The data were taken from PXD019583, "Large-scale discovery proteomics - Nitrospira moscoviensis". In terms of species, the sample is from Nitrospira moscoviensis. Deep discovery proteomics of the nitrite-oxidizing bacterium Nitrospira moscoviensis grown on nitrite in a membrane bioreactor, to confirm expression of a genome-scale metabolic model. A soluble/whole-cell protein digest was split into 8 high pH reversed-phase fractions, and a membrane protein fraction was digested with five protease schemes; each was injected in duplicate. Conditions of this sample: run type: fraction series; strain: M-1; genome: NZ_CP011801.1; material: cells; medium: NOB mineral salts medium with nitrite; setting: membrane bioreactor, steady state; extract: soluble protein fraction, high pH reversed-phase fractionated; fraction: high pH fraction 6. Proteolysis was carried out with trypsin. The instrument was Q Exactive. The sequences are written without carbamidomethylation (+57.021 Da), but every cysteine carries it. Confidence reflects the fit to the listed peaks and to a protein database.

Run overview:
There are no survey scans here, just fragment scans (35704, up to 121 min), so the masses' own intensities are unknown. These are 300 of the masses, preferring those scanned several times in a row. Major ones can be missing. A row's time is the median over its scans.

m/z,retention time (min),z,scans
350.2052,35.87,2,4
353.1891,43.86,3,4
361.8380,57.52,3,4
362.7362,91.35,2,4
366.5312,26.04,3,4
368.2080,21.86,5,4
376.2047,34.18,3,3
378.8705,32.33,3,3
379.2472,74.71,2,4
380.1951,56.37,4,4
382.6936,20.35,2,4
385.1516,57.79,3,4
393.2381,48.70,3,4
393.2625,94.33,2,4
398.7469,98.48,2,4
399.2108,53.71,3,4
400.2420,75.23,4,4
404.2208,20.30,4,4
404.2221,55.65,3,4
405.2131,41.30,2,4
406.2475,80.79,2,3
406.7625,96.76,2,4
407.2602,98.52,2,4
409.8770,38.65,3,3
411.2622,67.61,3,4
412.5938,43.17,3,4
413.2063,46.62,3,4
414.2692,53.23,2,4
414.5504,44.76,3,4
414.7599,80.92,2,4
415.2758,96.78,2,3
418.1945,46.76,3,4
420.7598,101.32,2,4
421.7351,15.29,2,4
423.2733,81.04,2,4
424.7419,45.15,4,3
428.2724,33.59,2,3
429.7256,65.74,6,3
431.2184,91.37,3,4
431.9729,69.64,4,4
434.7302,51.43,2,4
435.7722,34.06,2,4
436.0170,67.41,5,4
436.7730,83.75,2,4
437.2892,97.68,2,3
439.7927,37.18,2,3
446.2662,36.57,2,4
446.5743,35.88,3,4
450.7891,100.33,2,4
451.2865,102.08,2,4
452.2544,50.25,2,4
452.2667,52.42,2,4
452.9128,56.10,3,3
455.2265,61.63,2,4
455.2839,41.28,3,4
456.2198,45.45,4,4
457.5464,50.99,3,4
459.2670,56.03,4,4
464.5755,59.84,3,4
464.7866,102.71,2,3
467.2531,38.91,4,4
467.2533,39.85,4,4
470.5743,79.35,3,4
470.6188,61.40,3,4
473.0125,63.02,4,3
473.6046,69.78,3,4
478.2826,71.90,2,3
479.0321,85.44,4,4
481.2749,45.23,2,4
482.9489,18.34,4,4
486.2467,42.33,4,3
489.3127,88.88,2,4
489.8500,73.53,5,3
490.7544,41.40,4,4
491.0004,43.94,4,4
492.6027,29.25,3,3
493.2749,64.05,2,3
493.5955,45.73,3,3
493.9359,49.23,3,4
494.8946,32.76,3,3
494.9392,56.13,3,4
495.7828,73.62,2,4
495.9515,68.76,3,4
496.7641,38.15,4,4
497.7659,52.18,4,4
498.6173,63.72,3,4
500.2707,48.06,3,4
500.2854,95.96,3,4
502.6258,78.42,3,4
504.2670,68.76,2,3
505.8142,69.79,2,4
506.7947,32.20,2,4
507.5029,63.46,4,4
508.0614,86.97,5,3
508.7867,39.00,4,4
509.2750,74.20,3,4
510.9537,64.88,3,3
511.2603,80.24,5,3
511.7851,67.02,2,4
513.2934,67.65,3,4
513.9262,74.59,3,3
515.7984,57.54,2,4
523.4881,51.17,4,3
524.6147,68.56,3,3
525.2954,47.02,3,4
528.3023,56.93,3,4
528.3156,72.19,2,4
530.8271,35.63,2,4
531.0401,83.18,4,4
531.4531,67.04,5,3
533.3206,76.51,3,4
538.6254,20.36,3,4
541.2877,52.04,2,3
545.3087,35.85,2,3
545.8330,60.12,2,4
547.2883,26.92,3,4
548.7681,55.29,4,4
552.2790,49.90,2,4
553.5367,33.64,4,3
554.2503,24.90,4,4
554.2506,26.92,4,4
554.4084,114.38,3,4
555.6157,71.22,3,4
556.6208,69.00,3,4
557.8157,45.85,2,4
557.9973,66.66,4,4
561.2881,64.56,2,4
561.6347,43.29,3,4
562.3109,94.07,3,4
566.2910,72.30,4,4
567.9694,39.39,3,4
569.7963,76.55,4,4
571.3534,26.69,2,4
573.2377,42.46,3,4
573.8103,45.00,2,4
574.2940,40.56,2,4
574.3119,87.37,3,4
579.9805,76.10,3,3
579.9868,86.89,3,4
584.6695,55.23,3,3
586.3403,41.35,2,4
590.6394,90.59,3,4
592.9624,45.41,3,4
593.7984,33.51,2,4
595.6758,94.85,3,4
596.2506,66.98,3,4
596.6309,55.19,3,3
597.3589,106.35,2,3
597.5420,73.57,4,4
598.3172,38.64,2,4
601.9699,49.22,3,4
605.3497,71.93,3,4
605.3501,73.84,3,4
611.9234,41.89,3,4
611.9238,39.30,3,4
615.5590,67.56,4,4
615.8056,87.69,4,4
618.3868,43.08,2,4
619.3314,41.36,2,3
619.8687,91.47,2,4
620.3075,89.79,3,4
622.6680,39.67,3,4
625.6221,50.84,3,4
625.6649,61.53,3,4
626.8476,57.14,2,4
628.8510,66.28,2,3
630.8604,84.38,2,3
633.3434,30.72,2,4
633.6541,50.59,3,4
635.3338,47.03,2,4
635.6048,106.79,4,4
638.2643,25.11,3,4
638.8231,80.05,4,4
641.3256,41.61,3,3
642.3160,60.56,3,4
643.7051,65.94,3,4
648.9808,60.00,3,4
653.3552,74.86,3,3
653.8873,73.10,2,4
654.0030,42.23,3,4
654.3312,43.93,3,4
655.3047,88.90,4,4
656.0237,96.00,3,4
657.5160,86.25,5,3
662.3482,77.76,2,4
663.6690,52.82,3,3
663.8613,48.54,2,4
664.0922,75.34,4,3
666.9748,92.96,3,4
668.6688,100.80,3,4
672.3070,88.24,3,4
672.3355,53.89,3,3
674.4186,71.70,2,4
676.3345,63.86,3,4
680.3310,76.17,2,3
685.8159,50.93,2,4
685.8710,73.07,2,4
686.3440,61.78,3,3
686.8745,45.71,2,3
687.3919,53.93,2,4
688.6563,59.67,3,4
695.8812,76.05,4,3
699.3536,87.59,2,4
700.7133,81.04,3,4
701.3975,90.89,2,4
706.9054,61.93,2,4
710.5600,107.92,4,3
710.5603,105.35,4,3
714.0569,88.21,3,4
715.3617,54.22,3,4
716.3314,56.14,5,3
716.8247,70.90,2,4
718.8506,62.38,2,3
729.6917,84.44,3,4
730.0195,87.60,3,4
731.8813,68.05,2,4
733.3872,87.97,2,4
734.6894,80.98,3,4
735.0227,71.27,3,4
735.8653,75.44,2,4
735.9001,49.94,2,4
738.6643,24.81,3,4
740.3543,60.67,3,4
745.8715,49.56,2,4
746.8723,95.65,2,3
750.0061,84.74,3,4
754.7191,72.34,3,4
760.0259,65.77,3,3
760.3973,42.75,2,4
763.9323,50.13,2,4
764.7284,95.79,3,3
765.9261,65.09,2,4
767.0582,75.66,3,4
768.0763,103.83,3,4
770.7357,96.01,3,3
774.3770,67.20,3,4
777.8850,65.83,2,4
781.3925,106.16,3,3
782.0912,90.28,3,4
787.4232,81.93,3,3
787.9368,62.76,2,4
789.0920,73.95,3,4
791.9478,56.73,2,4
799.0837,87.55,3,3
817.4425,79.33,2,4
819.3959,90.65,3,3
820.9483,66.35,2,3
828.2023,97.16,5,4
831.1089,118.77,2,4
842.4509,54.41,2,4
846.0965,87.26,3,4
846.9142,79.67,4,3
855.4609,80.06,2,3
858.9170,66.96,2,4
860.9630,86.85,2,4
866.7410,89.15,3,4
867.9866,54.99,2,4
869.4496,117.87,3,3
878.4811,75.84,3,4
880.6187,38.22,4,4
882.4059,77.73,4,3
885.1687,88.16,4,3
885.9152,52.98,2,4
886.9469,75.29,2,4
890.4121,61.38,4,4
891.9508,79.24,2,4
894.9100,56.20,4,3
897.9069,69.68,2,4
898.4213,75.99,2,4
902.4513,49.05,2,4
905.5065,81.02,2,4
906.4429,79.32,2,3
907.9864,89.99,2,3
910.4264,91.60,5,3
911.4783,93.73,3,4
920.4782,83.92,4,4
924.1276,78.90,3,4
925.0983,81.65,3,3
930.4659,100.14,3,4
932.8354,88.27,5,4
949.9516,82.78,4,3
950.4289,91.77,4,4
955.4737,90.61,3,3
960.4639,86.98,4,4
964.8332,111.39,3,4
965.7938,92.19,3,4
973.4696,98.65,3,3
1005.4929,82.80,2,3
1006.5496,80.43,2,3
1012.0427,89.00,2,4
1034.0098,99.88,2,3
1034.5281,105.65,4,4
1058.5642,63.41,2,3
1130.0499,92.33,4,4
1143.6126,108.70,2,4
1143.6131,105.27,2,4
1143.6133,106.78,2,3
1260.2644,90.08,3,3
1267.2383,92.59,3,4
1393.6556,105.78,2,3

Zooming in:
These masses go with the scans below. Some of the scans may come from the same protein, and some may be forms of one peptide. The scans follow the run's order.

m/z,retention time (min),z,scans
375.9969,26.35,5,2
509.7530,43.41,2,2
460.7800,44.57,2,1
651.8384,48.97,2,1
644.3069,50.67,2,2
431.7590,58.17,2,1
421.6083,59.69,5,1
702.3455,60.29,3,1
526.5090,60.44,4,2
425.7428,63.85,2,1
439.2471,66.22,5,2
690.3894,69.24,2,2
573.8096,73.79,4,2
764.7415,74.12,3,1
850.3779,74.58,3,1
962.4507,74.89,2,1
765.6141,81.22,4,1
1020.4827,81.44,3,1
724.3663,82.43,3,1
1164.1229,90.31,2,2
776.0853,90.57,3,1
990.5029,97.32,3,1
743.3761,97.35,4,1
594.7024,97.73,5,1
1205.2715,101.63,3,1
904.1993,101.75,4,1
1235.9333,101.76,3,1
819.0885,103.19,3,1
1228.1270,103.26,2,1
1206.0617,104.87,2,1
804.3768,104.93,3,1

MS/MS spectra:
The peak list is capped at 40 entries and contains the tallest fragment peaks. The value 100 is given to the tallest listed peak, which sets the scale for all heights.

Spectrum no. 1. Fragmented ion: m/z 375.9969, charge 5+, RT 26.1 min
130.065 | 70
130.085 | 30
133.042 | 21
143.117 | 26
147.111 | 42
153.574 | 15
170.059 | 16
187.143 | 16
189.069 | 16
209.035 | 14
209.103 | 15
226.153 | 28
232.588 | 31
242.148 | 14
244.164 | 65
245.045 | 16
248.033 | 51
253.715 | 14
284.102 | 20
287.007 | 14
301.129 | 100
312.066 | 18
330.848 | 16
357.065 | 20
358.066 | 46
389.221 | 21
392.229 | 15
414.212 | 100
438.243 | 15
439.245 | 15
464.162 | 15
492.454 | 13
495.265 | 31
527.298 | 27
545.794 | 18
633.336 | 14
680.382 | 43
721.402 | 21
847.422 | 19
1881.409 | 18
Fragment matches: {"130.085": "y1-NH3", "133.042": "imm(C(cam))", "147.111": "y1", "226.153": "y2-H2O", "244.164": "y2", "301.129": "b2", "414.212": "b3", "438.243": "y4", "495.265": "y9++", "527.298": "b4", "545.794": "y10++"}
Candidate sequences:
- YHILVCTNSRPPGHPK (0.99)
Protein: 2Fe-2S Ferredoxin (NITMOv2_1739, A0A0K2GBB0)

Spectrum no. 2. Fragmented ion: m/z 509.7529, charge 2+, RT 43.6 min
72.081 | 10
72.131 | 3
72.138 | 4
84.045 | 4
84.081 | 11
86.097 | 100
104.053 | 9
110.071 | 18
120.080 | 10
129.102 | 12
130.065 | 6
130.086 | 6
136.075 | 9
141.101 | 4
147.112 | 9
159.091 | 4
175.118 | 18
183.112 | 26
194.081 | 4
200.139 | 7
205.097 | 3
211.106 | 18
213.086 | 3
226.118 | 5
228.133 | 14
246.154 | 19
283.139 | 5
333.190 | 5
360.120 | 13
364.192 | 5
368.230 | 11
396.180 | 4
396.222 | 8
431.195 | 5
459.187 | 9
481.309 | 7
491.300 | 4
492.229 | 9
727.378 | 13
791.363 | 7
Fragment matches: {"72.081": "imm(V)", "84.081": "imm(K-NH3)", "86.097": "imm(L/I)", "104.053": "imm(M)", "129.102": "y1-H2O", "130.086": "y1-NH3", "147.112": "y1", "159.091": "imm(W)", "200.139": "a2", "211.106": "b2-NH3", "213.086": "internal PD", "228.133": "b2", "333.190": "y2", "360.120": "internal PDM(+15.99)", "459.187": "internal PDM(+15.99)V", "727.378": "y6-CH4SO", "791.363": "y6"}
Candidate sequences:
- LNPDM(+15.99)VWK (0.90)
Protein: 2Fe-2S Ferredoxin (NITMOv2_1739, A0A0K2GBB0)

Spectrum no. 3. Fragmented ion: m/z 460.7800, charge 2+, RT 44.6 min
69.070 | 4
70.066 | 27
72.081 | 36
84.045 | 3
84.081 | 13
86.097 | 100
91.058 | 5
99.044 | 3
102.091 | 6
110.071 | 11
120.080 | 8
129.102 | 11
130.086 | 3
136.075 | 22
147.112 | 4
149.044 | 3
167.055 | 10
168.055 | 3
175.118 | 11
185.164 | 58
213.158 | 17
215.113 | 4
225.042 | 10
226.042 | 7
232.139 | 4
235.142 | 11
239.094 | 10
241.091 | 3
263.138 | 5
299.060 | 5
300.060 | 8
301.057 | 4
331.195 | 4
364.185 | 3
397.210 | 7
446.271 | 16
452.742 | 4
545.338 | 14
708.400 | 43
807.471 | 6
Fragment matches: {"72.081": "imm(V)", "86.097": "imm(L/I)", "136.075": "imm(Y)", "175.118": "y1", "185.164": "a2", "213.158": "b2", "215.113": "y2-NH3", "232.139": "y2", "235.142": "internal VY-CO", "263.138": "internal VY", "364.185": "internal YVT", "446.271": "y4", "545.338": "y5", "708.400": "y6", "807.471": "y7"}
Candidate sequences:
- IVYVTLGR (0.99)
Protein: TonB C-terminal domain-containing protein (NITMOv2_4545, A0A0K2GJ92)

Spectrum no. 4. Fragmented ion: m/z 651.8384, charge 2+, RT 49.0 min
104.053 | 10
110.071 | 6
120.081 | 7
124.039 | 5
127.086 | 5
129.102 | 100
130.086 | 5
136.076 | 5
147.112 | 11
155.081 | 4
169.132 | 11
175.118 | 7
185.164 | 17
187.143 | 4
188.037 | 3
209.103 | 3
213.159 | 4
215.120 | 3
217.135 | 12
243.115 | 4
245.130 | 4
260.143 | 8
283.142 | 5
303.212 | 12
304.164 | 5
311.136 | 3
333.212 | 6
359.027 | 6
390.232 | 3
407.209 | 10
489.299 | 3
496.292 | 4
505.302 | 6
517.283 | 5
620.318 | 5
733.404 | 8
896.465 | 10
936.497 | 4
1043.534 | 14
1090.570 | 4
Fragment matches: {"104.053": "imm(M)", "120.081": "imm(F)", "129.102": "y1-H2O", "130.086": "y1-NH3", "136.076": "imm(Y)", "147.112": "y1", "243.115": "b2-NH3", "260.143": "b2", "333.212": "y3", "407.209": "b3", "620.318": "y6", "733.404": "y7", "896.465": "y8", "1043.534": "y9"}
Candidate sequences:
- MKFYLDTASVK (0.99)
Protein: Probable transaldolase (tal, A0A0K2G788)

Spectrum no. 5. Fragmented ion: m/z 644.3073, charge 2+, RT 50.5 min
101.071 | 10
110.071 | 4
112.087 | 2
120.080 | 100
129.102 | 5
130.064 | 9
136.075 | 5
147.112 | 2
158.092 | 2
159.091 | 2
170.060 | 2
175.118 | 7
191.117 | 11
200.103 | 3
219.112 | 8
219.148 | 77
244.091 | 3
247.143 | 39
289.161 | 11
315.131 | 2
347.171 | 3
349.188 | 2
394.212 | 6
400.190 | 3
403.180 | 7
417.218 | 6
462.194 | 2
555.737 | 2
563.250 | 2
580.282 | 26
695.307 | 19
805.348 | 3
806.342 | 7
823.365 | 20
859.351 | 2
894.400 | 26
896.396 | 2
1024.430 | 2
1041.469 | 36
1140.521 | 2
Fragment matches: {"101.071": "imm(Q)", "112.087": "imm(R-NH3)", "120.080": "imm(F)", "136.075": "imm(Y)", "158.092": "y1-NH3", "175.118": "y1", "191.117": "internal FA-CO", "200.103": "internal AQ", "219.112": "internal FA", "219.148": "a2", "244.091": "internal QD", "247.143": "b2", "289.161": "y3", "315.131": "internal AQD", "347.171": "internal FAQ", "394.212": "b3", "400.190": "y4-NH3", "403.180": "y7-H2O++", "417.218": "y4", "462.194": "internal FAQD", "563.250": "y5-NH3", "580.282": "y5", "695.307": "y6", "805.348": "y7-H2O", "806.342": "y7-NH3", "823.365": "y7", "894.400": "y8", "1041.469": "y9"}
Candidate sequences:
- FVFAQDYQGGR (0.99)
Protein: Glucose-1-phosphate adenylyltransferase (glgC1, A0A0K2GD78)

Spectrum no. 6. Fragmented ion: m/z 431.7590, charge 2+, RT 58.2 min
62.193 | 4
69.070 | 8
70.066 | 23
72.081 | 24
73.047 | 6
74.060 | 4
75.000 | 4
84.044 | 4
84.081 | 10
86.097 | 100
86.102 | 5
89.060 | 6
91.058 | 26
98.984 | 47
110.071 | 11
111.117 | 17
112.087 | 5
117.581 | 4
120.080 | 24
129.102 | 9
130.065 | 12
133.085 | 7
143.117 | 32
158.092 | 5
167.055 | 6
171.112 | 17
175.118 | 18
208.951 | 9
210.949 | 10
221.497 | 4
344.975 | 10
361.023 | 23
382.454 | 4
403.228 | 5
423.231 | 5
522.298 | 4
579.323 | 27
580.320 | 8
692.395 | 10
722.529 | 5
Fragment matches: {"72.081": "imm(V)", "74.060": "imm(T)", "86.097": "imm(L/I)", "112.087": "imm(R-NH3)", "120.080": "imm(F)", "143.117": "a2", "158.092": "y1-NH3", "171.112": "b2", "175.118": "y1", "423.231": "y3", "522.298": "y4", "579.323": "y5", "692.395": "y6"}
Candidate sequences:
- GLLGVTFR (0.98)
Protein: HipA-like C-terminal domain-containing protein (NITMOv2_1462, A0A0K2GAI4)

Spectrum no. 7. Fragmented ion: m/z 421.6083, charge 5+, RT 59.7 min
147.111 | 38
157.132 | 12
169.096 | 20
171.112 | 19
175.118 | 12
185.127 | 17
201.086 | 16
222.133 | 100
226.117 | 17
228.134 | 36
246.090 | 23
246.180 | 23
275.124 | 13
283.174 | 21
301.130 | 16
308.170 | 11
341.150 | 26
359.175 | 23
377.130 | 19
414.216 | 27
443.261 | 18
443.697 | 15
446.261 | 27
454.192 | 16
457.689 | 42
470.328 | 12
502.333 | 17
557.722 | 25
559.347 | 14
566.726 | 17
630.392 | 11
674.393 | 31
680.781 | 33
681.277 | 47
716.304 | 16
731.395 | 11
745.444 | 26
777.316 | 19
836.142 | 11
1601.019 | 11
Fragment matches: {"147.111": "y1", "246.180": "y2", "446.261": "y4", "454.192": "b11+++", "457.689": "b7++", "557.722": "b9-H2O++", "559.347": "y5", "566.726": "b9++", "680.781": "b11++", "681.277": "b11++ iso1", "716.304": "b12++", "777.316": "b6"}
Candidate sequences:
- RHDCAHHMSLDAILAEVK at M+1 (0.99)
Protein: TniQ domain-containing protein (NITMOv2_0117, A0A0K2G7H6)

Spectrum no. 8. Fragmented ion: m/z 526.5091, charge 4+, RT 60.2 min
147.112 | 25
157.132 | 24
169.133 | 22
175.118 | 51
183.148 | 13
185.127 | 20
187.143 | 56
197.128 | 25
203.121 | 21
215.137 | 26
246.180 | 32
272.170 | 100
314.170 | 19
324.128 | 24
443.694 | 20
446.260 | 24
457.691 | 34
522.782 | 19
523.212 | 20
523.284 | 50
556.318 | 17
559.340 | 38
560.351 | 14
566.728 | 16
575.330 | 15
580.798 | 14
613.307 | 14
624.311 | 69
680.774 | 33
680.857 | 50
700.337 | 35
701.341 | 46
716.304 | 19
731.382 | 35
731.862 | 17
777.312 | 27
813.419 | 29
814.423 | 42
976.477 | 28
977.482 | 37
Fragment matches: {"147.112": "y1", "246.180": "y2", "314.170": "internal LAE", "446.260": "y4", "457.691": "b7++", "523.212": "b8++", "559.340": "y5", "566.728": "b9++", "680.774": "b11++", "716.304": "b12++", "777.312": "b6"}
Candidate sequences:
- RHDCAHHMSLDAILAEVK (0.99)
Protein: TniQ domain-containing protein (NITMOv2_0117, A0A0K2G7H6)
Likely interfering peptide: LCGEHYLSYFQR, charge 3, m/z 524.91; its peaks: y1 175.118, y4 613.307, y5 700.337, y6 813.419, y7 976.477

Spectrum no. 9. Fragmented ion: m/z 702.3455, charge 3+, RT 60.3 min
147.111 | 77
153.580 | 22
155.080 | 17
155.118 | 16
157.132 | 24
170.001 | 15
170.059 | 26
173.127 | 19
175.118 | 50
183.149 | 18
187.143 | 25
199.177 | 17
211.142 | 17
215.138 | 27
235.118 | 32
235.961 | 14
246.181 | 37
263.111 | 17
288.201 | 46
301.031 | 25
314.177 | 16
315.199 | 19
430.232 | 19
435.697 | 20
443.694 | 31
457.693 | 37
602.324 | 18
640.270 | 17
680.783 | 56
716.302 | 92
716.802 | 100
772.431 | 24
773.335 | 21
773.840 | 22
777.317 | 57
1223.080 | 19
Fragment matches: {"147.111": "y1", "246.181": "y2", "457.693": "b7++", "680.783": "b11++", "716.302": "b12++", "716.802": "b12++ iso1", "777.317": "b6"}
Candidate sequences:
- RHDCAHHMSLDAILAEVK at M+2 (0.90)
Protein: TniQ domain-containing protein (NITMOv2_0117, A0A0K2G7H6)

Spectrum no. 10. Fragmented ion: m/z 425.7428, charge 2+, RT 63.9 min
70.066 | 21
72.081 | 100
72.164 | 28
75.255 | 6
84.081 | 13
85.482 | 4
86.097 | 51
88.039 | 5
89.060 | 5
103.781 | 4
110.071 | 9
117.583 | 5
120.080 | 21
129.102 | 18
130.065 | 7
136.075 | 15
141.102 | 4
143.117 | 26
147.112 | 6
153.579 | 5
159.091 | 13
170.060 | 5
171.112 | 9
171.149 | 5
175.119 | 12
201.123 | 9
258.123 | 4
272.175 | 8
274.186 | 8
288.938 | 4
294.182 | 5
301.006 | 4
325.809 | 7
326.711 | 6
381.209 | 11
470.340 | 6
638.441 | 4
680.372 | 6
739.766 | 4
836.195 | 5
Fragment matches: {"72.081": "imm(V)", "84.081": "imm(K-NH3)", "86.097": "imm(L/I)", "120.080": "imm(F)", "129.102": "y1-H2O", "143.117": "a2", "147.112": "y1", "159.091": "imm(W)", "171.112": "b2", "201.123": "internal LS", "258.123": "internal AW", "294.182": "y2", "381.209": "y3", "680.372": "y5"}
Candidate sequences:
- VAWLSFK (0.90)
Protein: TniQ domain-containing protein (NITMOv2_0117, A0A0K2G7H6)

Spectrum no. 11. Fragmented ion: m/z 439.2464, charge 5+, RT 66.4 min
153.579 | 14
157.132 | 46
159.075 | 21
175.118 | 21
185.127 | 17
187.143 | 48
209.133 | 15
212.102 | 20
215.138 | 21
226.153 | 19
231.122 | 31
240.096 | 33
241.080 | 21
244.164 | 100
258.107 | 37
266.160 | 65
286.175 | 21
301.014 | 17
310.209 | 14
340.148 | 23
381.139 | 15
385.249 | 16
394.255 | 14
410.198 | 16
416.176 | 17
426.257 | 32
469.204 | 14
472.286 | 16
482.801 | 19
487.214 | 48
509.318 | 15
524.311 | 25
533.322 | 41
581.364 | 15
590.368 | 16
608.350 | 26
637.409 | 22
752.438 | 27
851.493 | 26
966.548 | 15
Fragment matches: {"157.132": "internal AL-CO", "159.075": "b2", "185.127": "internal AL", "187.143": "internal LT-CO", "215.138": "internal LT", "226.153": "y2-H2O", "240.096": "internal EQ-H2O", "244.164": "y2", "258.107": "internal EQ", "266.160": "internal KH", "286.175": "internal ALT", "394.255": "internal KHK", "416.176": "b4", "426.257": "y7++", "469.204": "b5-H2O", "482.801": "y8++", "487.214": "b5", "509.318": "y4", "524.311": "y9-H2O++", "533.322": "y9++", "637.409": "y5", "752.438": "y6", "851.493": "y7"}
Candidate sequences:
- SAEQAVQEVALTLVDKHKPK at M+1 (0.99)
Protein: TniQ domain-containing protein (NITMOv2_0117, A0A0K2G7H6)

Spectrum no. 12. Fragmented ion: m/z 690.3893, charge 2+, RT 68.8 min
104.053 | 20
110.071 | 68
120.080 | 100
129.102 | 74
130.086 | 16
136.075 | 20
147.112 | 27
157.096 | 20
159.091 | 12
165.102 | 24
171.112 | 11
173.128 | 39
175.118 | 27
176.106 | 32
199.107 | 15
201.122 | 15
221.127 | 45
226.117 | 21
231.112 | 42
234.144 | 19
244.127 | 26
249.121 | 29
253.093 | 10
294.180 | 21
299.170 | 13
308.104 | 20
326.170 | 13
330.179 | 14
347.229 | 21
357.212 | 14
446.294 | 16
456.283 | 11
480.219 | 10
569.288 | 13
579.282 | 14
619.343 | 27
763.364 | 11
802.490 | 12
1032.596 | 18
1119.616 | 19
Fragment matches: {"120.080": "imm(F)", "129.102": "y1-H2O", "130.086": "y1-NH3", "147.112": "y1", "221.127": "a2", "231.112": "b2-H2O", "234.144": "y2", "249.121": "b2", "330.179": "b3-H2O", "347.229": "y3", "357.212": "internal SGLV", "446.294": "y4", "802.490": "y8", "1032.596": "y10"}
Candidate sequences:
- FTVTESGLVVISK (0.99)
Protein: Glucose-1-phosphate adenylyltransferase (glgC1, A0A0K2GD78)

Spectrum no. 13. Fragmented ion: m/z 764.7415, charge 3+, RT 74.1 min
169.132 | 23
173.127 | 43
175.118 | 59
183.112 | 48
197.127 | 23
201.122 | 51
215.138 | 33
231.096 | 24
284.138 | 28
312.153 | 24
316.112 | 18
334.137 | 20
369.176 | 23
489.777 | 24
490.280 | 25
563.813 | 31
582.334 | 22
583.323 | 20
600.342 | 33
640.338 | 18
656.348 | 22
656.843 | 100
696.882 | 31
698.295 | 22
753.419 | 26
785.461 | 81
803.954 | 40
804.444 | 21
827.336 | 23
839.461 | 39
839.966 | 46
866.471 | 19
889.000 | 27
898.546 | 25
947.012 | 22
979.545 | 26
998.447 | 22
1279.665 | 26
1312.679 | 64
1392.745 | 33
Fragment matches: {"169.132": "internal PV-CO", "173.127": "a2", "175.118": "y1", "183.112": "b2-H2O", "197.127": "internal PV", "201.122": "b2", "215.138": "internal TI", "231.096": "internal TE", "312.153": "b3-H2O", "316.112": "internal EAD", "582.334": "y6-H2O", "583.323": "y6-NH3", "600.342": "y6", "640.338": "y12++", "696.882": "y13++", "753.419": "y14++", "785.461": "y8", "803.954": "y15++", "839.461": "y16++", "839.966": "y16++ iso1", "889.000": "y17++", "898.546": "y9", "1279.665": "y12", "1392.745": "y13"}
Candidate sequences:
- VTEADVATILDEHIGKGTPVAR (0.99)
Protein: 2Fe-2S Ferredoxin (NITMOv2_1739, A0A0K2GBB0)

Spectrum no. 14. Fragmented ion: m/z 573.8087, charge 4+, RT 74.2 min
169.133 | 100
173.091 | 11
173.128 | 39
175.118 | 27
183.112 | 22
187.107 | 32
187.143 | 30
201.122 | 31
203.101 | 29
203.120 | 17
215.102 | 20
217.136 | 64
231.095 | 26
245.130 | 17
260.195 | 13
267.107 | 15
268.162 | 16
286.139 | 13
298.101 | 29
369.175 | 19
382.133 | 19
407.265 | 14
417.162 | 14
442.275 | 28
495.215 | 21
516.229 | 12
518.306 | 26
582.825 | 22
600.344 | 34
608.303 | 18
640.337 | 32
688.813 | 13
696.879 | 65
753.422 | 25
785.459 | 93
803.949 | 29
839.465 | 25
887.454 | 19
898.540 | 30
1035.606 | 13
Same neutral mass as scan 13, in a different charge state and at about the same time. Recurring here: scan 13's y6, y8, y9, y12++, y13++, y14++, y15++ and y16++.
Fragment matches: {"173.091": "internal AT", "173.128": "a2", "175.118": "y1", "183.112": "b2-H2O", "187.107": "internal DV-CO", "201.122": "b2", "203.101": "internal TE-CO", "215.102": "internal DV", "231.095": "internal TE", "267.107": "internal EH", "268.162": "internal PVA", "286.139": "internal ADV", "382.133": "internal DEH", "417.162": "internal TEAD", "442.275": "y4", "495.215": "internal LDEH", "516.229": "b5", "518.306": "y10++", "582.825": "y11++", "600.344": "y6", "640.337": "y12++", "696.879": "y13++", "753.422": "y14++", "785.459": "y8", "803.949": "y15++", "839.465": "y16++", "898.540": "y9", "1035.606": "y10"}
Candidate sequences:
- VTEADVATILDEHIGKGTPVAR (0.99)
Protein: 2Fe-2S Ferredoxin (NITMOv2_1739, A0A0K2GBB0)

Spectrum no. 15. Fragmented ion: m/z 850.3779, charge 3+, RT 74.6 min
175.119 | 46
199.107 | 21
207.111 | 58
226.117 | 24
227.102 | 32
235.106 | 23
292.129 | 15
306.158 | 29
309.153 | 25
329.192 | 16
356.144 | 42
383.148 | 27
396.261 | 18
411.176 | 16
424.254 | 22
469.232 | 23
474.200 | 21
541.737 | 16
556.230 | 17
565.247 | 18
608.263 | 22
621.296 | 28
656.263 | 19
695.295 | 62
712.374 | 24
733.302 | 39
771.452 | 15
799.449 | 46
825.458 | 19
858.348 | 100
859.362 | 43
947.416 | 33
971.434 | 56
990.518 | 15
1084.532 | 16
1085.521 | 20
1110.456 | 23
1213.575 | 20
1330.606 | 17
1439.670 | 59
Fragment matches: {"175.119": "y1", "199.107": "internal PE-CO", "227.102": "internal PE", "356.144": "internal PEE", "383.148": "b3", "469.232": "internal PEEL", "474.200": "b8++", "608.263": "y4", "656.263": "b5", "695.295": "y5", "733.302": "b12++", "858.348": "y6", "971.434": "y7", "1084.532": "y8", "1110.456": "b9", "1213.575": "y9", "1439.670": "y11"}
Candidate sequences:
- MNHCLPHGYPEELLYSICCR (0.99)
Protein: TniQ domain-containing protein (NITMOv2_0117, A0A0K2G7H6)

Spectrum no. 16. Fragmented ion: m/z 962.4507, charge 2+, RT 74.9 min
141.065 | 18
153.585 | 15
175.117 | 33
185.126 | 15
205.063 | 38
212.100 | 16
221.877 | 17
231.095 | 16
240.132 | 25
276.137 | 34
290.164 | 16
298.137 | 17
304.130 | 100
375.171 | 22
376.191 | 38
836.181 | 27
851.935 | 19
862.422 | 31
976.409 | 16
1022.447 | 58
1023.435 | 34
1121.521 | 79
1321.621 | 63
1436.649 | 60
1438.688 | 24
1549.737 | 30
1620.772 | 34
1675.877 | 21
Fragment matches: {"141.065": "b2-CH4SO", "175.117": "y1", "185.126": "internal AL", "205.063": "b2", "240.132": "b3-CH4SO", "276.137": "a3", "304.130": "b3", "375.171": "b4", "376.191": "y4", "862.422": "y9", "1022.447": "y10", "1121.521": "y11", "1321.621": "y13", "1436.649": "y14", "1549.737": "y15", "1620.772": "y16"}
Candidate sequences:
- M(+15.99)GVALDSIVCGGCIVSGGR (0.99)
Protein: Glucose-1-phosphate adenylyltransferase (glgC1, A0A0K2GD78)

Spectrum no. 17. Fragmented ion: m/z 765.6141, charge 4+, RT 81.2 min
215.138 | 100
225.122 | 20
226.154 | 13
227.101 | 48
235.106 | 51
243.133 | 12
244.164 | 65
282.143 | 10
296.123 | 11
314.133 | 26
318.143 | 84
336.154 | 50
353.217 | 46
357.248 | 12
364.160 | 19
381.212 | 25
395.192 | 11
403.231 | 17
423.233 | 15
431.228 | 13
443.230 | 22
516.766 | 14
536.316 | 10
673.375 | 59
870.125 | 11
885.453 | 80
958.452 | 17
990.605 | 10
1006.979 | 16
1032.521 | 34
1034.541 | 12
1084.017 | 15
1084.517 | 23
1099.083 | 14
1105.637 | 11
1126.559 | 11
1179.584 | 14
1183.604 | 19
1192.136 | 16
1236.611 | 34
Fragment matches: {"215.138": "a2", "225.122": "b2-H2O", "227.101": "internal PE", "243.133": "b2", "282.143": "b3-H2O", "364.160": "internal PEH", "381.212": "b4-H2O", "423.233": "y3", "443.230": "y7++", "516.766": "y8++", "536.316": "y4", "673.375": "y5", "885.453": "y7", "958.452": "y16++", "1006.979": "y17++", "1032.521": "y8", "1084.017": "y19++", "1084.517": "y19++ iso1", "1179.584": "y9", "1236.611": "y10"}
Candidate sequences:
- EIGVMPEHPGPPPENNQGFFPDHLFTR (0.90)
Protein: TniQ domain-containing protein (NITMOv2_0117, A0A0K2G7H6)
Likely interfering peptide: SFTLPESVEEGGVKAEYKDGVLNLHLPK, charge 4, m/z 764.90; its peaks: b2 235.106, y2 244.164, b3 336.154, y3 357.248, y9 990.605, y10 1105.637

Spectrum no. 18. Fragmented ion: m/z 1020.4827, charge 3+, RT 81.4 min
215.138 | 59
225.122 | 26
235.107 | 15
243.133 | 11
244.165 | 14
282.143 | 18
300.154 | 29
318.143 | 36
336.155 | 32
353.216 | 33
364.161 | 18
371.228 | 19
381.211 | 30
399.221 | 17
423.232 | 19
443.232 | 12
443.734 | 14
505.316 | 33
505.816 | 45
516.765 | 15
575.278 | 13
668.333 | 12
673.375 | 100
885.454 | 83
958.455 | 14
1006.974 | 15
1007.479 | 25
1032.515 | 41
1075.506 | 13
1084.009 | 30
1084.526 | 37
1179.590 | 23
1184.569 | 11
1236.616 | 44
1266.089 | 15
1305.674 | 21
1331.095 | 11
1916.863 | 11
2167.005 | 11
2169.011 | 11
The same neutral mass as scan 17, at another charge and at about the same time. Recurring here: that scan's y7++, y8, y8++, y9, y10, y16++, y17++ and y19++.
Fragment matches: {"215.138": "a2", "225.122": "b2-H2O", "243.133": "b2", "282.143": "b3-H2O", "300.154": "b3", "364.161": "internal PEH", "371.228": "a4", "381.211": "b4-H2O", "399.221": "b4", "423.232": "y3", "443.232": "y7++", "516.765": "y8++", "575.278": "internal PGPPPE", "673.375": "y5", "885.454": "y7", "958.455": "y16++", "1006.974": "y17++", "1007.479": "y17++ iso1", "1032.515": "y8", "1075.506": "y19-NH3++", "1084.009": "y19++", "1179.590": "y9", "1236.616": "y10", "1331.095": "y23++", "2167.005": "y19"}
Candidate sequences:
- EIGVMPEHPGPPPENNQGFFPDHLFTR (0.90)
Protein: TniQ domain-containing protein (NITMOv2_0117, A0A0K2G7H6)

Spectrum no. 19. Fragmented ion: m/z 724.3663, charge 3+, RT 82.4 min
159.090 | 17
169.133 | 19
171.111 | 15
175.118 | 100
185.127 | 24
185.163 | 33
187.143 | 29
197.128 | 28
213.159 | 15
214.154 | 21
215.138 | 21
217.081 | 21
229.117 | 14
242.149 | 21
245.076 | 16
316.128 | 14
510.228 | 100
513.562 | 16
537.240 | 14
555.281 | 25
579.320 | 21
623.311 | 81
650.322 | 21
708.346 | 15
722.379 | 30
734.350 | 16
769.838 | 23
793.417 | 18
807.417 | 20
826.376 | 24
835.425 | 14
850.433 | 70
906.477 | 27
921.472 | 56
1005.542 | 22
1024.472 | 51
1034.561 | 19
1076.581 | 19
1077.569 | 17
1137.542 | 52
Fragment matches: {"171.111": "internal AV", "175.118": "y1", "185.127": "internal LA", "185.163": "internal VL-CO", "213.159": "internal VL", "229.117": "internal DL", "242.149": "internal LAG", "510.228": "y4", "623.311": "y5", "722.379": "y6", "793.417": "y7", "850.433": "y8", "921.472": "y9", "1024.472": "b10", "1034.561": "y10", "1137.542": "b11"}
Candidate sequences:
- SGTELIHGNDLLAGAVLGYDR (0.90)
Protein: HipA-like C-terminal domain-containing protein (NITMOv2_1462, A0A0K2GAI4)

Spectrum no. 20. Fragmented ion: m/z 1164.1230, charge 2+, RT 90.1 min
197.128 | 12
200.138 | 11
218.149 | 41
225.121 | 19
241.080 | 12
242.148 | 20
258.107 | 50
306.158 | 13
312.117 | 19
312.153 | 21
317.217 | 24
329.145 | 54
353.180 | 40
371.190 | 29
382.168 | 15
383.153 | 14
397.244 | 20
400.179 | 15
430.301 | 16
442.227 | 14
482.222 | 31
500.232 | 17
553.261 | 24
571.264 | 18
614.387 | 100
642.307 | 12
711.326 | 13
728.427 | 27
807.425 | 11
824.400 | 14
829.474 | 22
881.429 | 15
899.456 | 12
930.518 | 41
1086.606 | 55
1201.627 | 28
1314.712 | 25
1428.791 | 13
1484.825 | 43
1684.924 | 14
Fragment matches: {"200.138": "y2-H2O", "218.149": "y2", "225.121": "b2-H2O", "242.148": "internal IQ", "258.107": "internal QE", "317.217": "y3", "329.145": "internal QEA", "353.180": "b3-H2O", "371.190": "b3", "397.244": "internal PSLV", "400.179": "internal QEAA", "430.301": "y4", "442.227": "internal IQEA", "482.222": "b4-H2O", "500.232": "b4", "553.261": "b5-H2O", "571.264": "b5", "614.387": "y6", "642.307": "b6", "711.326": "b7-H2O", "728.427": "y7", "824.400": "b8-H2O", "829.474": "y8", "881.429": "b9-H2O", "930.518": "y9", "1086.606": "y11", "1201.627": "y12", "1314.712": "y13", "1484.825": "y15", "1684.924": "y17"}
Candidate sequences:
- EIQEAASLGLLDGVTTNPSLVAK at M+1 (0.99)
Protein: Probable transaldolase (tal, A0A0K2G788)

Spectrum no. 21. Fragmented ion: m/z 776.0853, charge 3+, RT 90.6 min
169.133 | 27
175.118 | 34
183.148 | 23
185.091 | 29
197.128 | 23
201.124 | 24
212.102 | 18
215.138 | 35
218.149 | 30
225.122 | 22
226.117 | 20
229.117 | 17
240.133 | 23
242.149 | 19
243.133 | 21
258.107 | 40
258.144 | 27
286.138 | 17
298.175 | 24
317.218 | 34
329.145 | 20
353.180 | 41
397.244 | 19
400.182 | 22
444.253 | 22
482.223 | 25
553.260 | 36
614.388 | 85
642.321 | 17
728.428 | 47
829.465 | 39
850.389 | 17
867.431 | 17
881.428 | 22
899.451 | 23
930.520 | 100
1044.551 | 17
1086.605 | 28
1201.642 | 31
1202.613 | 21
Fragment matches: {"185.091": "internal PS", "201.124": "y2-NH3", "212.102": "internal NP", "215.138": "a2", "218.149": "y2", "225.122": "b2-H2O", "229.117": "internal LD", "240.133": "internal SLG-H2O", "242.149": "internal IQ", "243.133": "b2", "258.107": "internal QE", "258.144": "internal SLG", "286.138": "internal LDG", "298.175": "internal PSL", "317.218": "y3", "329.145": "internal QEA", "353.180": "b3-H2O", "397.244": "internal PSLV", "400.182": "internal QEAA", "482.223": "b4-H2O", "553.260": "b5-H2O", "614.388": "y6", "728.428": "y7", "829.465": "y8", "881.428": "b9-H2O", "899.451": "b9", "930.520": "y9", "1086.605": "y11", "1201.642": "y12"}
Candidate sequences:
- EIQEAASLGLLDGVTTNPSLVAK (0.99)
Protein: Probable transaldolase (tal, A0A0K2G788)

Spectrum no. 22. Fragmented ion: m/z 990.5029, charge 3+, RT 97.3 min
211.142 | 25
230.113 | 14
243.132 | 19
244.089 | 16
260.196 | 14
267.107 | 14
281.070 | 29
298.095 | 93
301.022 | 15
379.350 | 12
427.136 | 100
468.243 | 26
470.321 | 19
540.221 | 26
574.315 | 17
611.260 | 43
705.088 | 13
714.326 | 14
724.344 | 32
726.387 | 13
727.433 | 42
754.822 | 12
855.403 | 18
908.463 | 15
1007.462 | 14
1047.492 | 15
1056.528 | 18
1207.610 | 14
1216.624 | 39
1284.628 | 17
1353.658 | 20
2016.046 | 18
Fragment matches: {"211.142": "internal PL", "243.132": "internal EL", "260.196": "y2", "267.107": "internal HE", "298.095": "b2", "427.136": "b3", "468.243": "internal PLEQ", "540.221": "b4", "611.260": "b5", "724.344": "b6", "727.433": "y6", "908.463": "b8", "1047.492": "b19-H2O++", "1216.624": "y11"}
Candidate sequences:
- CHELALLADELLHTHGSDVMPLEQLK (0.90)
Protein: TniQ domain-containing protein (NITMOv2_0117, A0A0K2G7H6)

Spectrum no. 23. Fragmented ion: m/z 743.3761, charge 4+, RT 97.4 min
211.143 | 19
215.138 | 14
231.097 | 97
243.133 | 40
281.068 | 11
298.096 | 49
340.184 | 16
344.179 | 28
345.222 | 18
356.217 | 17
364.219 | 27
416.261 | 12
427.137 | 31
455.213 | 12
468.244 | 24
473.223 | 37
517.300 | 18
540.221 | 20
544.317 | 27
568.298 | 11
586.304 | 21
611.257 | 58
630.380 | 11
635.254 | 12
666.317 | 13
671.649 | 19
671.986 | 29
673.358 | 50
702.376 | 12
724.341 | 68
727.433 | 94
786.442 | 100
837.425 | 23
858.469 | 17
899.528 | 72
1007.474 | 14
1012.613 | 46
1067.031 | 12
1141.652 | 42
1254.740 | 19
Fragment matches: {"298.096": "b2", "340.184": "internal PLE", "356.217": "internal ELL", "364.219": "y6++", "427.137": "b3", "468.244": "internal PLEQ", "517.300": "y4", "540.221": "b4", "611.257": "b5", "630.380": "y5", "671.649": "b18+++", "671.986": "b18+++ iso1", "724.341": "b6", "727.433": "y6", "837.425": "b7", "858.469": "y7", "1067.031": "y19++"}
Candidate sequences:
- CHELALLADELLHTHGSDVMPLEQLK at M+1 (0.90)
Protein: TniQ domain-containing protein (NITMOv2_0117, A0A0K2G7H6)

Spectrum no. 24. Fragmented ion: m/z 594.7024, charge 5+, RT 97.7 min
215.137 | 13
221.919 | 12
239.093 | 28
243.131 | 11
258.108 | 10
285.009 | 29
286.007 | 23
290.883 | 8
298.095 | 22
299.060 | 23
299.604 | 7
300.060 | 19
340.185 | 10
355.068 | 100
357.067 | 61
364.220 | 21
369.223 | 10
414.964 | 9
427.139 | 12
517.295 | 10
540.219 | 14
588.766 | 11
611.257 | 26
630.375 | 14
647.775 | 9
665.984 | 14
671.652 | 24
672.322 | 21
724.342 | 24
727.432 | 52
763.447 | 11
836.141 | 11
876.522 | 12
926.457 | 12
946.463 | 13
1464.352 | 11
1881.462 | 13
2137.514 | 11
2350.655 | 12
The same neutral mass as scan 22, in a different charge state and at about the same time. The peaks in common include scan 22's b2, b3, b4, b5, b6 and y6.
Fragment matches: {"298.095": "b2", "340.185": "internal PLE", "364.220": "y6++", "427.139": "b3", "517.295": "y4", "540.219": "b4", "611.257": "b5", "630.375": "y5", "671.652": "b18+++", "724.342": "b6", "727.432": "y6"}
Candidate sequences:
- CHELALLADELLHTHGSDVMPLEQLK (0.90)
Protein: TniQ domain-containing protein (NITMOv2_0117, A0A0K2G7H6)

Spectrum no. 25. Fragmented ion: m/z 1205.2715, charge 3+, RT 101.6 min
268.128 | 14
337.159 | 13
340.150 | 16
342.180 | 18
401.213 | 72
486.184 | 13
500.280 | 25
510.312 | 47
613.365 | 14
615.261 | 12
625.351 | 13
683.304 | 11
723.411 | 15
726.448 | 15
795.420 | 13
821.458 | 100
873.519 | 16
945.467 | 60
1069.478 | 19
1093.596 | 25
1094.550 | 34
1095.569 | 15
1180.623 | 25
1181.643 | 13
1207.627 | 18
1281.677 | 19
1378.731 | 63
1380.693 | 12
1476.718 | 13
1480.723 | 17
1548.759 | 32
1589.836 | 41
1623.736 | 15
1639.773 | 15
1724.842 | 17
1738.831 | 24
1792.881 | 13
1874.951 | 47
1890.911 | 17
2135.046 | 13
Fragment matches: {"337.159": "internal HAQ", "340.150": "b3-H2O", "342.180": "internal PFP", "510.312": "y4", "615.261": "b6", "683.304": "internal PPFPED", "821.458": "y7", "945.467": "y17++", "1094.550": "y10", "1207.627": "y11", "1480.723": "b14", "1548.759": "y14", "1724.842": "b16", "1792.881": "y16"}
Candidate sequences:
- EIDEAGIFAVVHAQPFPPFPEDIGTDPVDVHVR (0.90)
Protein: TonB C-terminal domain-containing protein (NITMOv2_4545, A0A0K2GJ92)
Likely interfering peptide: GEDTTLGQDPLIHVYVPTSPNPTSGYFLLVPER, charge 3, m/z 1204.95; its peaks: y3 401.213, y4 500.280, y5 613.365, y6 726.448, y7 873.519, y9 1093.596, y10 1180.623, y11 1281.677, y12 1378.731, b14 1476.718, y17 1874.951

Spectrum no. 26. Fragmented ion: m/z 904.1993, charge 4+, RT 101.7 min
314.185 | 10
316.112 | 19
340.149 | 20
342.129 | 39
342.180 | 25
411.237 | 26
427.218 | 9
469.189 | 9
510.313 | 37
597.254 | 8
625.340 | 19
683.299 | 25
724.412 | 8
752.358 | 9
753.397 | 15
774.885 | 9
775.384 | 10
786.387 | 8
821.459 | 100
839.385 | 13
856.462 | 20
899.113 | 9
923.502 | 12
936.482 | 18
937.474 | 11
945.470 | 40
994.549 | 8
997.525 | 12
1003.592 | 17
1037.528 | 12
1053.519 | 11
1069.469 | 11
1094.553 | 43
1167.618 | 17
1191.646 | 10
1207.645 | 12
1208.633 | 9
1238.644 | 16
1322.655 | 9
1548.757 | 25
Same neutral mass as scan 25, at another charge and at about the same time. Shared peaks include that scan's y4, y7, y10, y11, y14 and y17++.
Fragment matches: {"316.112": "internal DEA", "340.149": "b3-H2O", "342.129": "internal PED", "342.180": "internal PFP", "411.237": "y7++", "469.189": "b4-H2O", "510.313": "y4", "597.254": "b6-H2O", "625.340": "y5", "683.299": "internal PPFPED", "724.412": "y6", "774.885": "y14++", "775.384": "y14++ iso1", "821.459": "y7", "936.482": "y8", "945.470": "y17++", "1037.528": "y9", "1094.553": "y10", "1207.645": "y11", "1322.655": "y12", "1548.757": "y14"}
Candidate sequences:
- EIDEAGIFAVVHAQPFPPFPEDIGTDPVDVHVR (0.90)
Protein: TonB C-terminal domain-containing protein (NITMOv2_4545, A0A0K2GJ92)

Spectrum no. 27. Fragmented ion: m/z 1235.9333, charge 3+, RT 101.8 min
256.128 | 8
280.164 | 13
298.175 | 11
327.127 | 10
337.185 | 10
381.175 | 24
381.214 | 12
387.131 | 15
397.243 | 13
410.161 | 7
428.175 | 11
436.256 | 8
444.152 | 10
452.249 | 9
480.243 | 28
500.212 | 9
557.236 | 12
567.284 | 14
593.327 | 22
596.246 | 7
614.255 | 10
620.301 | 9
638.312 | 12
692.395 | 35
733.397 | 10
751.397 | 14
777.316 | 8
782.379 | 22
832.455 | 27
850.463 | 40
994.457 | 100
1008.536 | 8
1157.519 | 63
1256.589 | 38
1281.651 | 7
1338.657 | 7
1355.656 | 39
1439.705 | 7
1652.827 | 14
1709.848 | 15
Fragment matches: {"256.128": "b3", "280.164": "internal PTV-H2O", "298.175": "internal PTV", "327.127": "internal PDN", "381.175": "internal PPGE", "381.214": "y3", "387.131": "internal PCE", "397.243": "internal PTVV", "428.175": "internal PDNT", "444.152": "internal GPCE", "480.243": "internal PPGEV", "500.212": "internal PCEL", "557.236": "internal PCELG", "567.284": "y4", "593.327": "internal PPGEVL", "614.255": "internal PDNTW", "620.301": "b7-H2O", "638.312": "b7", "751.397": "b8", "777.316": "internal PDNTWY", "782.379": "y6", "832.455": "b9-H2O", "850.463": "b9", "994.457": "y8", "1008.536": "b11", "1157.519": "y9", "1256.589": "y10", "1355.656": "y11", "1439.705": "b15", "1652.827": "y14", "1709.848": "y15"}
Candidate sequences:
- GTPPGEVLVSATGCLGPCELGPTVVVYPDNTWYAK at M+1 (0.90)
Protein: 2Fe-2S Ferredoxin (NITMOv2_1739, A0A0K2GBB0)

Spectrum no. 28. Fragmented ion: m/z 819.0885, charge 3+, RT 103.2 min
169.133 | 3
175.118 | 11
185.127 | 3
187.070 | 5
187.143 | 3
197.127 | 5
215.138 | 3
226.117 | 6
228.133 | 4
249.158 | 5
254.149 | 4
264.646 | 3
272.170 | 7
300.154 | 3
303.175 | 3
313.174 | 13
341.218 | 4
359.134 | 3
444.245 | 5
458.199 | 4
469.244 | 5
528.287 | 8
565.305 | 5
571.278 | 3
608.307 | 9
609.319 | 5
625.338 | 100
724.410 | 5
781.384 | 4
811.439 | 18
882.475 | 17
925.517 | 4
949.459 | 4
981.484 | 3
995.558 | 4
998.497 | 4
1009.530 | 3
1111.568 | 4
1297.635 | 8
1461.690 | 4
Fragment matches: {"169.133": "internal VP-CO", "175.118": "y1", "185.127": "internal IA", "187.070": "internal GE", "197.127": "internal VP", "226.117": "internal PQ", "228.133": "internal LN", "264.646": "y4++", "300.154": "internal ELG", "303.175": "y2", "313.174": "y5++", "341.218": "internal ILN", "359.134": "internal GWD", "458.199": "b4", "528.287": "y4", "571.278": "b5", "608.307": "y5-NH3", "625.338": "y5", "724.410": "y6", "781.384": "b7-NH3", "811.439": "y7", "882.475": "y8", "995.558": "y9", "998.497": "b9", "1111.568": "b10", "1297.635": "b12"}
Candidate sequences:
- VGWDILNAELGEYIASVPPQQR (0.99)
Protein: Glucose-1-phosphate adenylyltransferase (glgC1, A0A0K2GD78)

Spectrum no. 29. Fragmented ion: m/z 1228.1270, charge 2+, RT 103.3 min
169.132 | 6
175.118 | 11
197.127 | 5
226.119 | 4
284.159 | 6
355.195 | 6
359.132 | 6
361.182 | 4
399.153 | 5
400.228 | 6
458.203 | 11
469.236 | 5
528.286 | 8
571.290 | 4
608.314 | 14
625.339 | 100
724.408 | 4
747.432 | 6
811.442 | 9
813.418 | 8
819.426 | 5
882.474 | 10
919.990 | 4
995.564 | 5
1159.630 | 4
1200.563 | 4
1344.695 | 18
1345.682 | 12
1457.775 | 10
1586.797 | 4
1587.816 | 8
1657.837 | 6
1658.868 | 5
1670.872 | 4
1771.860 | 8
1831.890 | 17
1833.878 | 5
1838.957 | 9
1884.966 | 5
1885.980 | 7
Same neutral mass as scan 28, in a different charge state and at about the same time. Shared peaks include that scan's b5, y1, y4, y5, y6, y7, y8 and y9.
Fragment matches: {"169.132": "internal VP-CO", "175.118": "y1", "197.127": "internal VP", "226.119": "internal PQ", "284.159": "internal SVP", "355.195": "internal ASVP", "359.132": "internal GWD", "458.203": "b4", "528.286": "y4", "571.290": "b5", "608.314": "y5-NH3", "625.339": "y5", "724.408": "y6", "811.442": "y7", "882.474": "y8", "995.564": "y9", "1344.695": "y12", "1457.775": "y13", "1586.797": "y14", "1657.837": "y15", "1884.966": "y17", "1885.980": "y17 iso1"}
Candidate sequences:
- VGWDILNAELGEYIASVPPQQR (0.99)
Protein: Glucose-1-phosphate adenylyltransferase (glgC1, A0A0K2GD78)

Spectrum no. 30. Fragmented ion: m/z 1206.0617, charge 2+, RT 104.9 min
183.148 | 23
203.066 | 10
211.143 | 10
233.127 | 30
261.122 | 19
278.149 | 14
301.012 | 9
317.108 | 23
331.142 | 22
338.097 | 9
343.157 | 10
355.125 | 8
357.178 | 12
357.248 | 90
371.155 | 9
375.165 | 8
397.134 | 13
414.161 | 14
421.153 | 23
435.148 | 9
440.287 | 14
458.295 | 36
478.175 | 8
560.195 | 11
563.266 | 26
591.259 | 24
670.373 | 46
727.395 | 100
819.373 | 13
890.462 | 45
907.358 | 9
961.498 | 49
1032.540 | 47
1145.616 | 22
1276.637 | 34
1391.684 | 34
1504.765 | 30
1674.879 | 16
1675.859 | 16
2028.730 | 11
Fragment matches: {"183.148": "internal PL-CO", "203.066": "b2", "211.143": "internal PL", "233.127": "internal PY-CO", "261.122": "internal PY", "317.108": "b3", "331.142": "internal CGL", "357.248": "y3", "371.155": "internal GPDT", "375.165": "internal NPY", "397.134": "b4-NH3", "414.161": "b4", "421.153": "internal PYC", "440.287": "y4-H2O", "458.295": "y4", "478.175": "internal PYCG", "560.195": "b5-NH3", "591.259": "internal PYCGL", "670.373": "y6", "727.395": "y7", "890.462": "y8", "907.358": "b8", "961.498": "y9", "1032.540": "y10", "1145.616": "y11", "1391.684": "y13", "1504.765": "y14", "1674.879": "y16"}
Candidate sequences:
- SDNPYCGLLDMLAAYGPDTPLK (0.99)
Protein: TniQ domain-containing protein (NITMOv2_0117, A0A0K2G7H6)

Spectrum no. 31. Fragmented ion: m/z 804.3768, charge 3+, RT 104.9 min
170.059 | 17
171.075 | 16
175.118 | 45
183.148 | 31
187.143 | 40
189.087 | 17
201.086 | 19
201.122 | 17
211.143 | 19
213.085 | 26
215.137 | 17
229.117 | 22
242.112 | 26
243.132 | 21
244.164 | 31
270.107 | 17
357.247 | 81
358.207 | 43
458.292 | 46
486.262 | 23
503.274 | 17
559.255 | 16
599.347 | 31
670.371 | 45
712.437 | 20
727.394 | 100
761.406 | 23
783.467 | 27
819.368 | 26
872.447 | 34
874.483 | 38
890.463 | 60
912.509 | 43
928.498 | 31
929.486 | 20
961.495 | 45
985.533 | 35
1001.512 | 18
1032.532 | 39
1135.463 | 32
Same neutral mass as scan 30, in a different charge state and at about the same time. The peaks in common include that scan's y3, y4, y6, y7, y8, y9 and y10.
Fragment matches: {"270.107": "internal GPD", "357.247": "y3", "458.292": "y4", "670.371": "y6", "727.394": "y7", "872.447": "y8-H2O", "890.463": "y8", "961.495": "y9", "1032.532": "y10", "1135.463": "b10"}
Candidate sequences:
- SDNPYCGLLDMLAAYGPDTPLK (0.90)
Protein: TniQ domain-containing protein (NITMOv2_0117, A0A0K2G7H6)

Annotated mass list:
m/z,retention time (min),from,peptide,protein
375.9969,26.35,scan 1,YHILVCTNSRPPGHPK,2Fe-2S Ferredoxin (A0A0K2GBB0)
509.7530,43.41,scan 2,LNPDM(+15.99)VWK,2Fe-2S Ferredoxin (A0A0K2GBB0)
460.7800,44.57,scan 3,IVYVTLGR,TonB C-terminal domain-containing protein (A0A0K2GJ92)
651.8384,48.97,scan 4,MKFYLDTASVK,tal
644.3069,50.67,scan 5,FVFAQDYQGGR,glgC1
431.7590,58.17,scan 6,GLLGVTFR,HipA-like C-terminal domain-containing protein (A0A0K2GAI4)
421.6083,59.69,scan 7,RHDCAHHMSLDAILAEVK at M+1,TniQ domain-containing protein (A0A0K2G7H6)
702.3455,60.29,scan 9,RHDCAHHMSLDAILAEVK at M+2,TniQ domain-containing protein (A0A0K2G7H6)
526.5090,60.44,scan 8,RHDCAHHMSLDAILAEVK,TniQ domain-containing protein (A0A0K2G7H6)
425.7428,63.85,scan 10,VAWLSFK,TniQ domain-containing protein (A0A0K2G7H6)
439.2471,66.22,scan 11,SAEQAVQEVALTLVDKHKPK at M+1,TniQ domain-containing protein (A0A0K2G7H6)
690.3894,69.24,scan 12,FTVTESGLVVISK,glgC1
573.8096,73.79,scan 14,VTEADVATILDEHIGKGTPVAR,2Fe-2S Ferredoxin (A0A0K2GBB0)
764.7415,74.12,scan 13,VTEADVATILDEHIGKGTPVAR,2Fe-2S Ferredoxin (A0A0K2GBB0)
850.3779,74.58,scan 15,MNHCLPHGYPEELLYSICCR,TniQ domain-containing protein (A0A0K2G7H6)
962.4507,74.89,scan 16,M(+15.99)GVALDSIVCGGCIVSGGR,glgC1
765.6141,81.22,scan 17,EIGVMPEHPGPPPENNQGFFPDHLFTR,TniQ domain-containing protein (A0A0K2G7H6)
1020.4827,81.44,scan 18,EIGVMPEHPGPPPENNQGFFPDHLFTR,TniQ domain-containing protein (A0A0K2G7H6)
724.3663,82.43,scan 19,SGTELIHGNDLLAGAVLGYDR,HipA-like C-terminal domain-containing protein (A0A0K2GAI4)
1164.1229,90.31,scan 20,EIQEAASLGLLDGVTTNPSLVAK at M+1,tal
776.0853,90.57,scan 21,EIQEAASLGLLDGVTTNPSLVAK,tal
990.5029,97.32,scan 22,CHELALLADELLHTHGSDVMPLEQLK,TniQ domain-containing protein (A0A0K2G7H6)
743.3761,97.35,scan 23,CHELALLADELLHTHGSDVMPLEQLK at M+1,TniQ domain-containing protein (A0A0K2G7H6)
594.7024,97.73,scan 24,CHELALLADELLHTHGSDVMPLEQLK,TniQ domain-containing protein (A0A0K2G7H6)
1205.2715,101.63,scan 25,EIDEAGIFAVVHAQPFPPFPEDIGTDPVDVHVR,TonB C-terminal domain-containing protein (A0A0K2GJ92)
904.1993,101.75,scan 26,EIDEAGIFAVVHAQPFPPFPEDIGTDPVDVHVR,TonB C-terminal domain-containing protein (A0A0K2GJ92)
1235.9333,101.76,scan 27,GTPPGEVLVSATGCLGPCELGPTVVVYPDNTWYAK at M+1,2Fe-2S Ferredoxin (A0A0K2GBB0)
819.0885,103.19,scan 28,VGWDILNAELGEYIASVPPQQR,glgC1
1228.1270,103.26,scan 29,VGWDILNAELGEYIASVPPQQR,glgC1
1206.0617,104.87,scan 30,SDNPYCGLLDMLAAYGPDTPLK,TniQ domain-containing protein (A0A0K2G7H6)
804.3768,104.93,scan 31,SDNPYCGLLDMLAAYGPDTPLK,TniQ domain-containing protein (A0A0K2G7H6)

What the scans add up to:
- Scans 1, 2, 13, 14 and 27: 4 peptides of 2Fe-2S Ferredoxin (NITMOv2_1739, A0A0K2GBB0). These scans cover residues 6-21 and 44-108 of its 108 residues.
- Scans 3, 25 and 26: 2 peptides of TonB C-terminal domain-containing protein (NITMOv2_4545, A0A0K2GJ92). These scans cover residues 155-162 and 273-305 of its 337 residues.
- Scans 4, 20 and 21: 2 peptides of Probable transaldolase (tal, A0A0K2G788). These scans cover residues 1-34 of its 215 residues.
- Scans 5, 12, 16, 28 and 29: 4 peptides of Glucose-1-phosphate adenylyltransferase (glgC1, A0A0K2GD78). These scans cover residues 70-91, 296-325 and 388-400 of its 412 residues.
- Scans 6 and 19: 2 peptides of HipA-like C-terminal domain-containing protein (NITMOv2_1462, A0A0K2GAI4). These scans cover residues 98-118 and 293-300 of its 307 residues.
- Scans 7, 8, 9, 10, 11, 15, 17, 18, 22, 23, 24, 30 and 31: 7 peptides of TniQ domain-containing protein (NITMOv2_0117, A0A0K2G7H6). These scans cover residues 6-25, 183-202, 206-231, 269-324 and 332-349 of its 378 residues.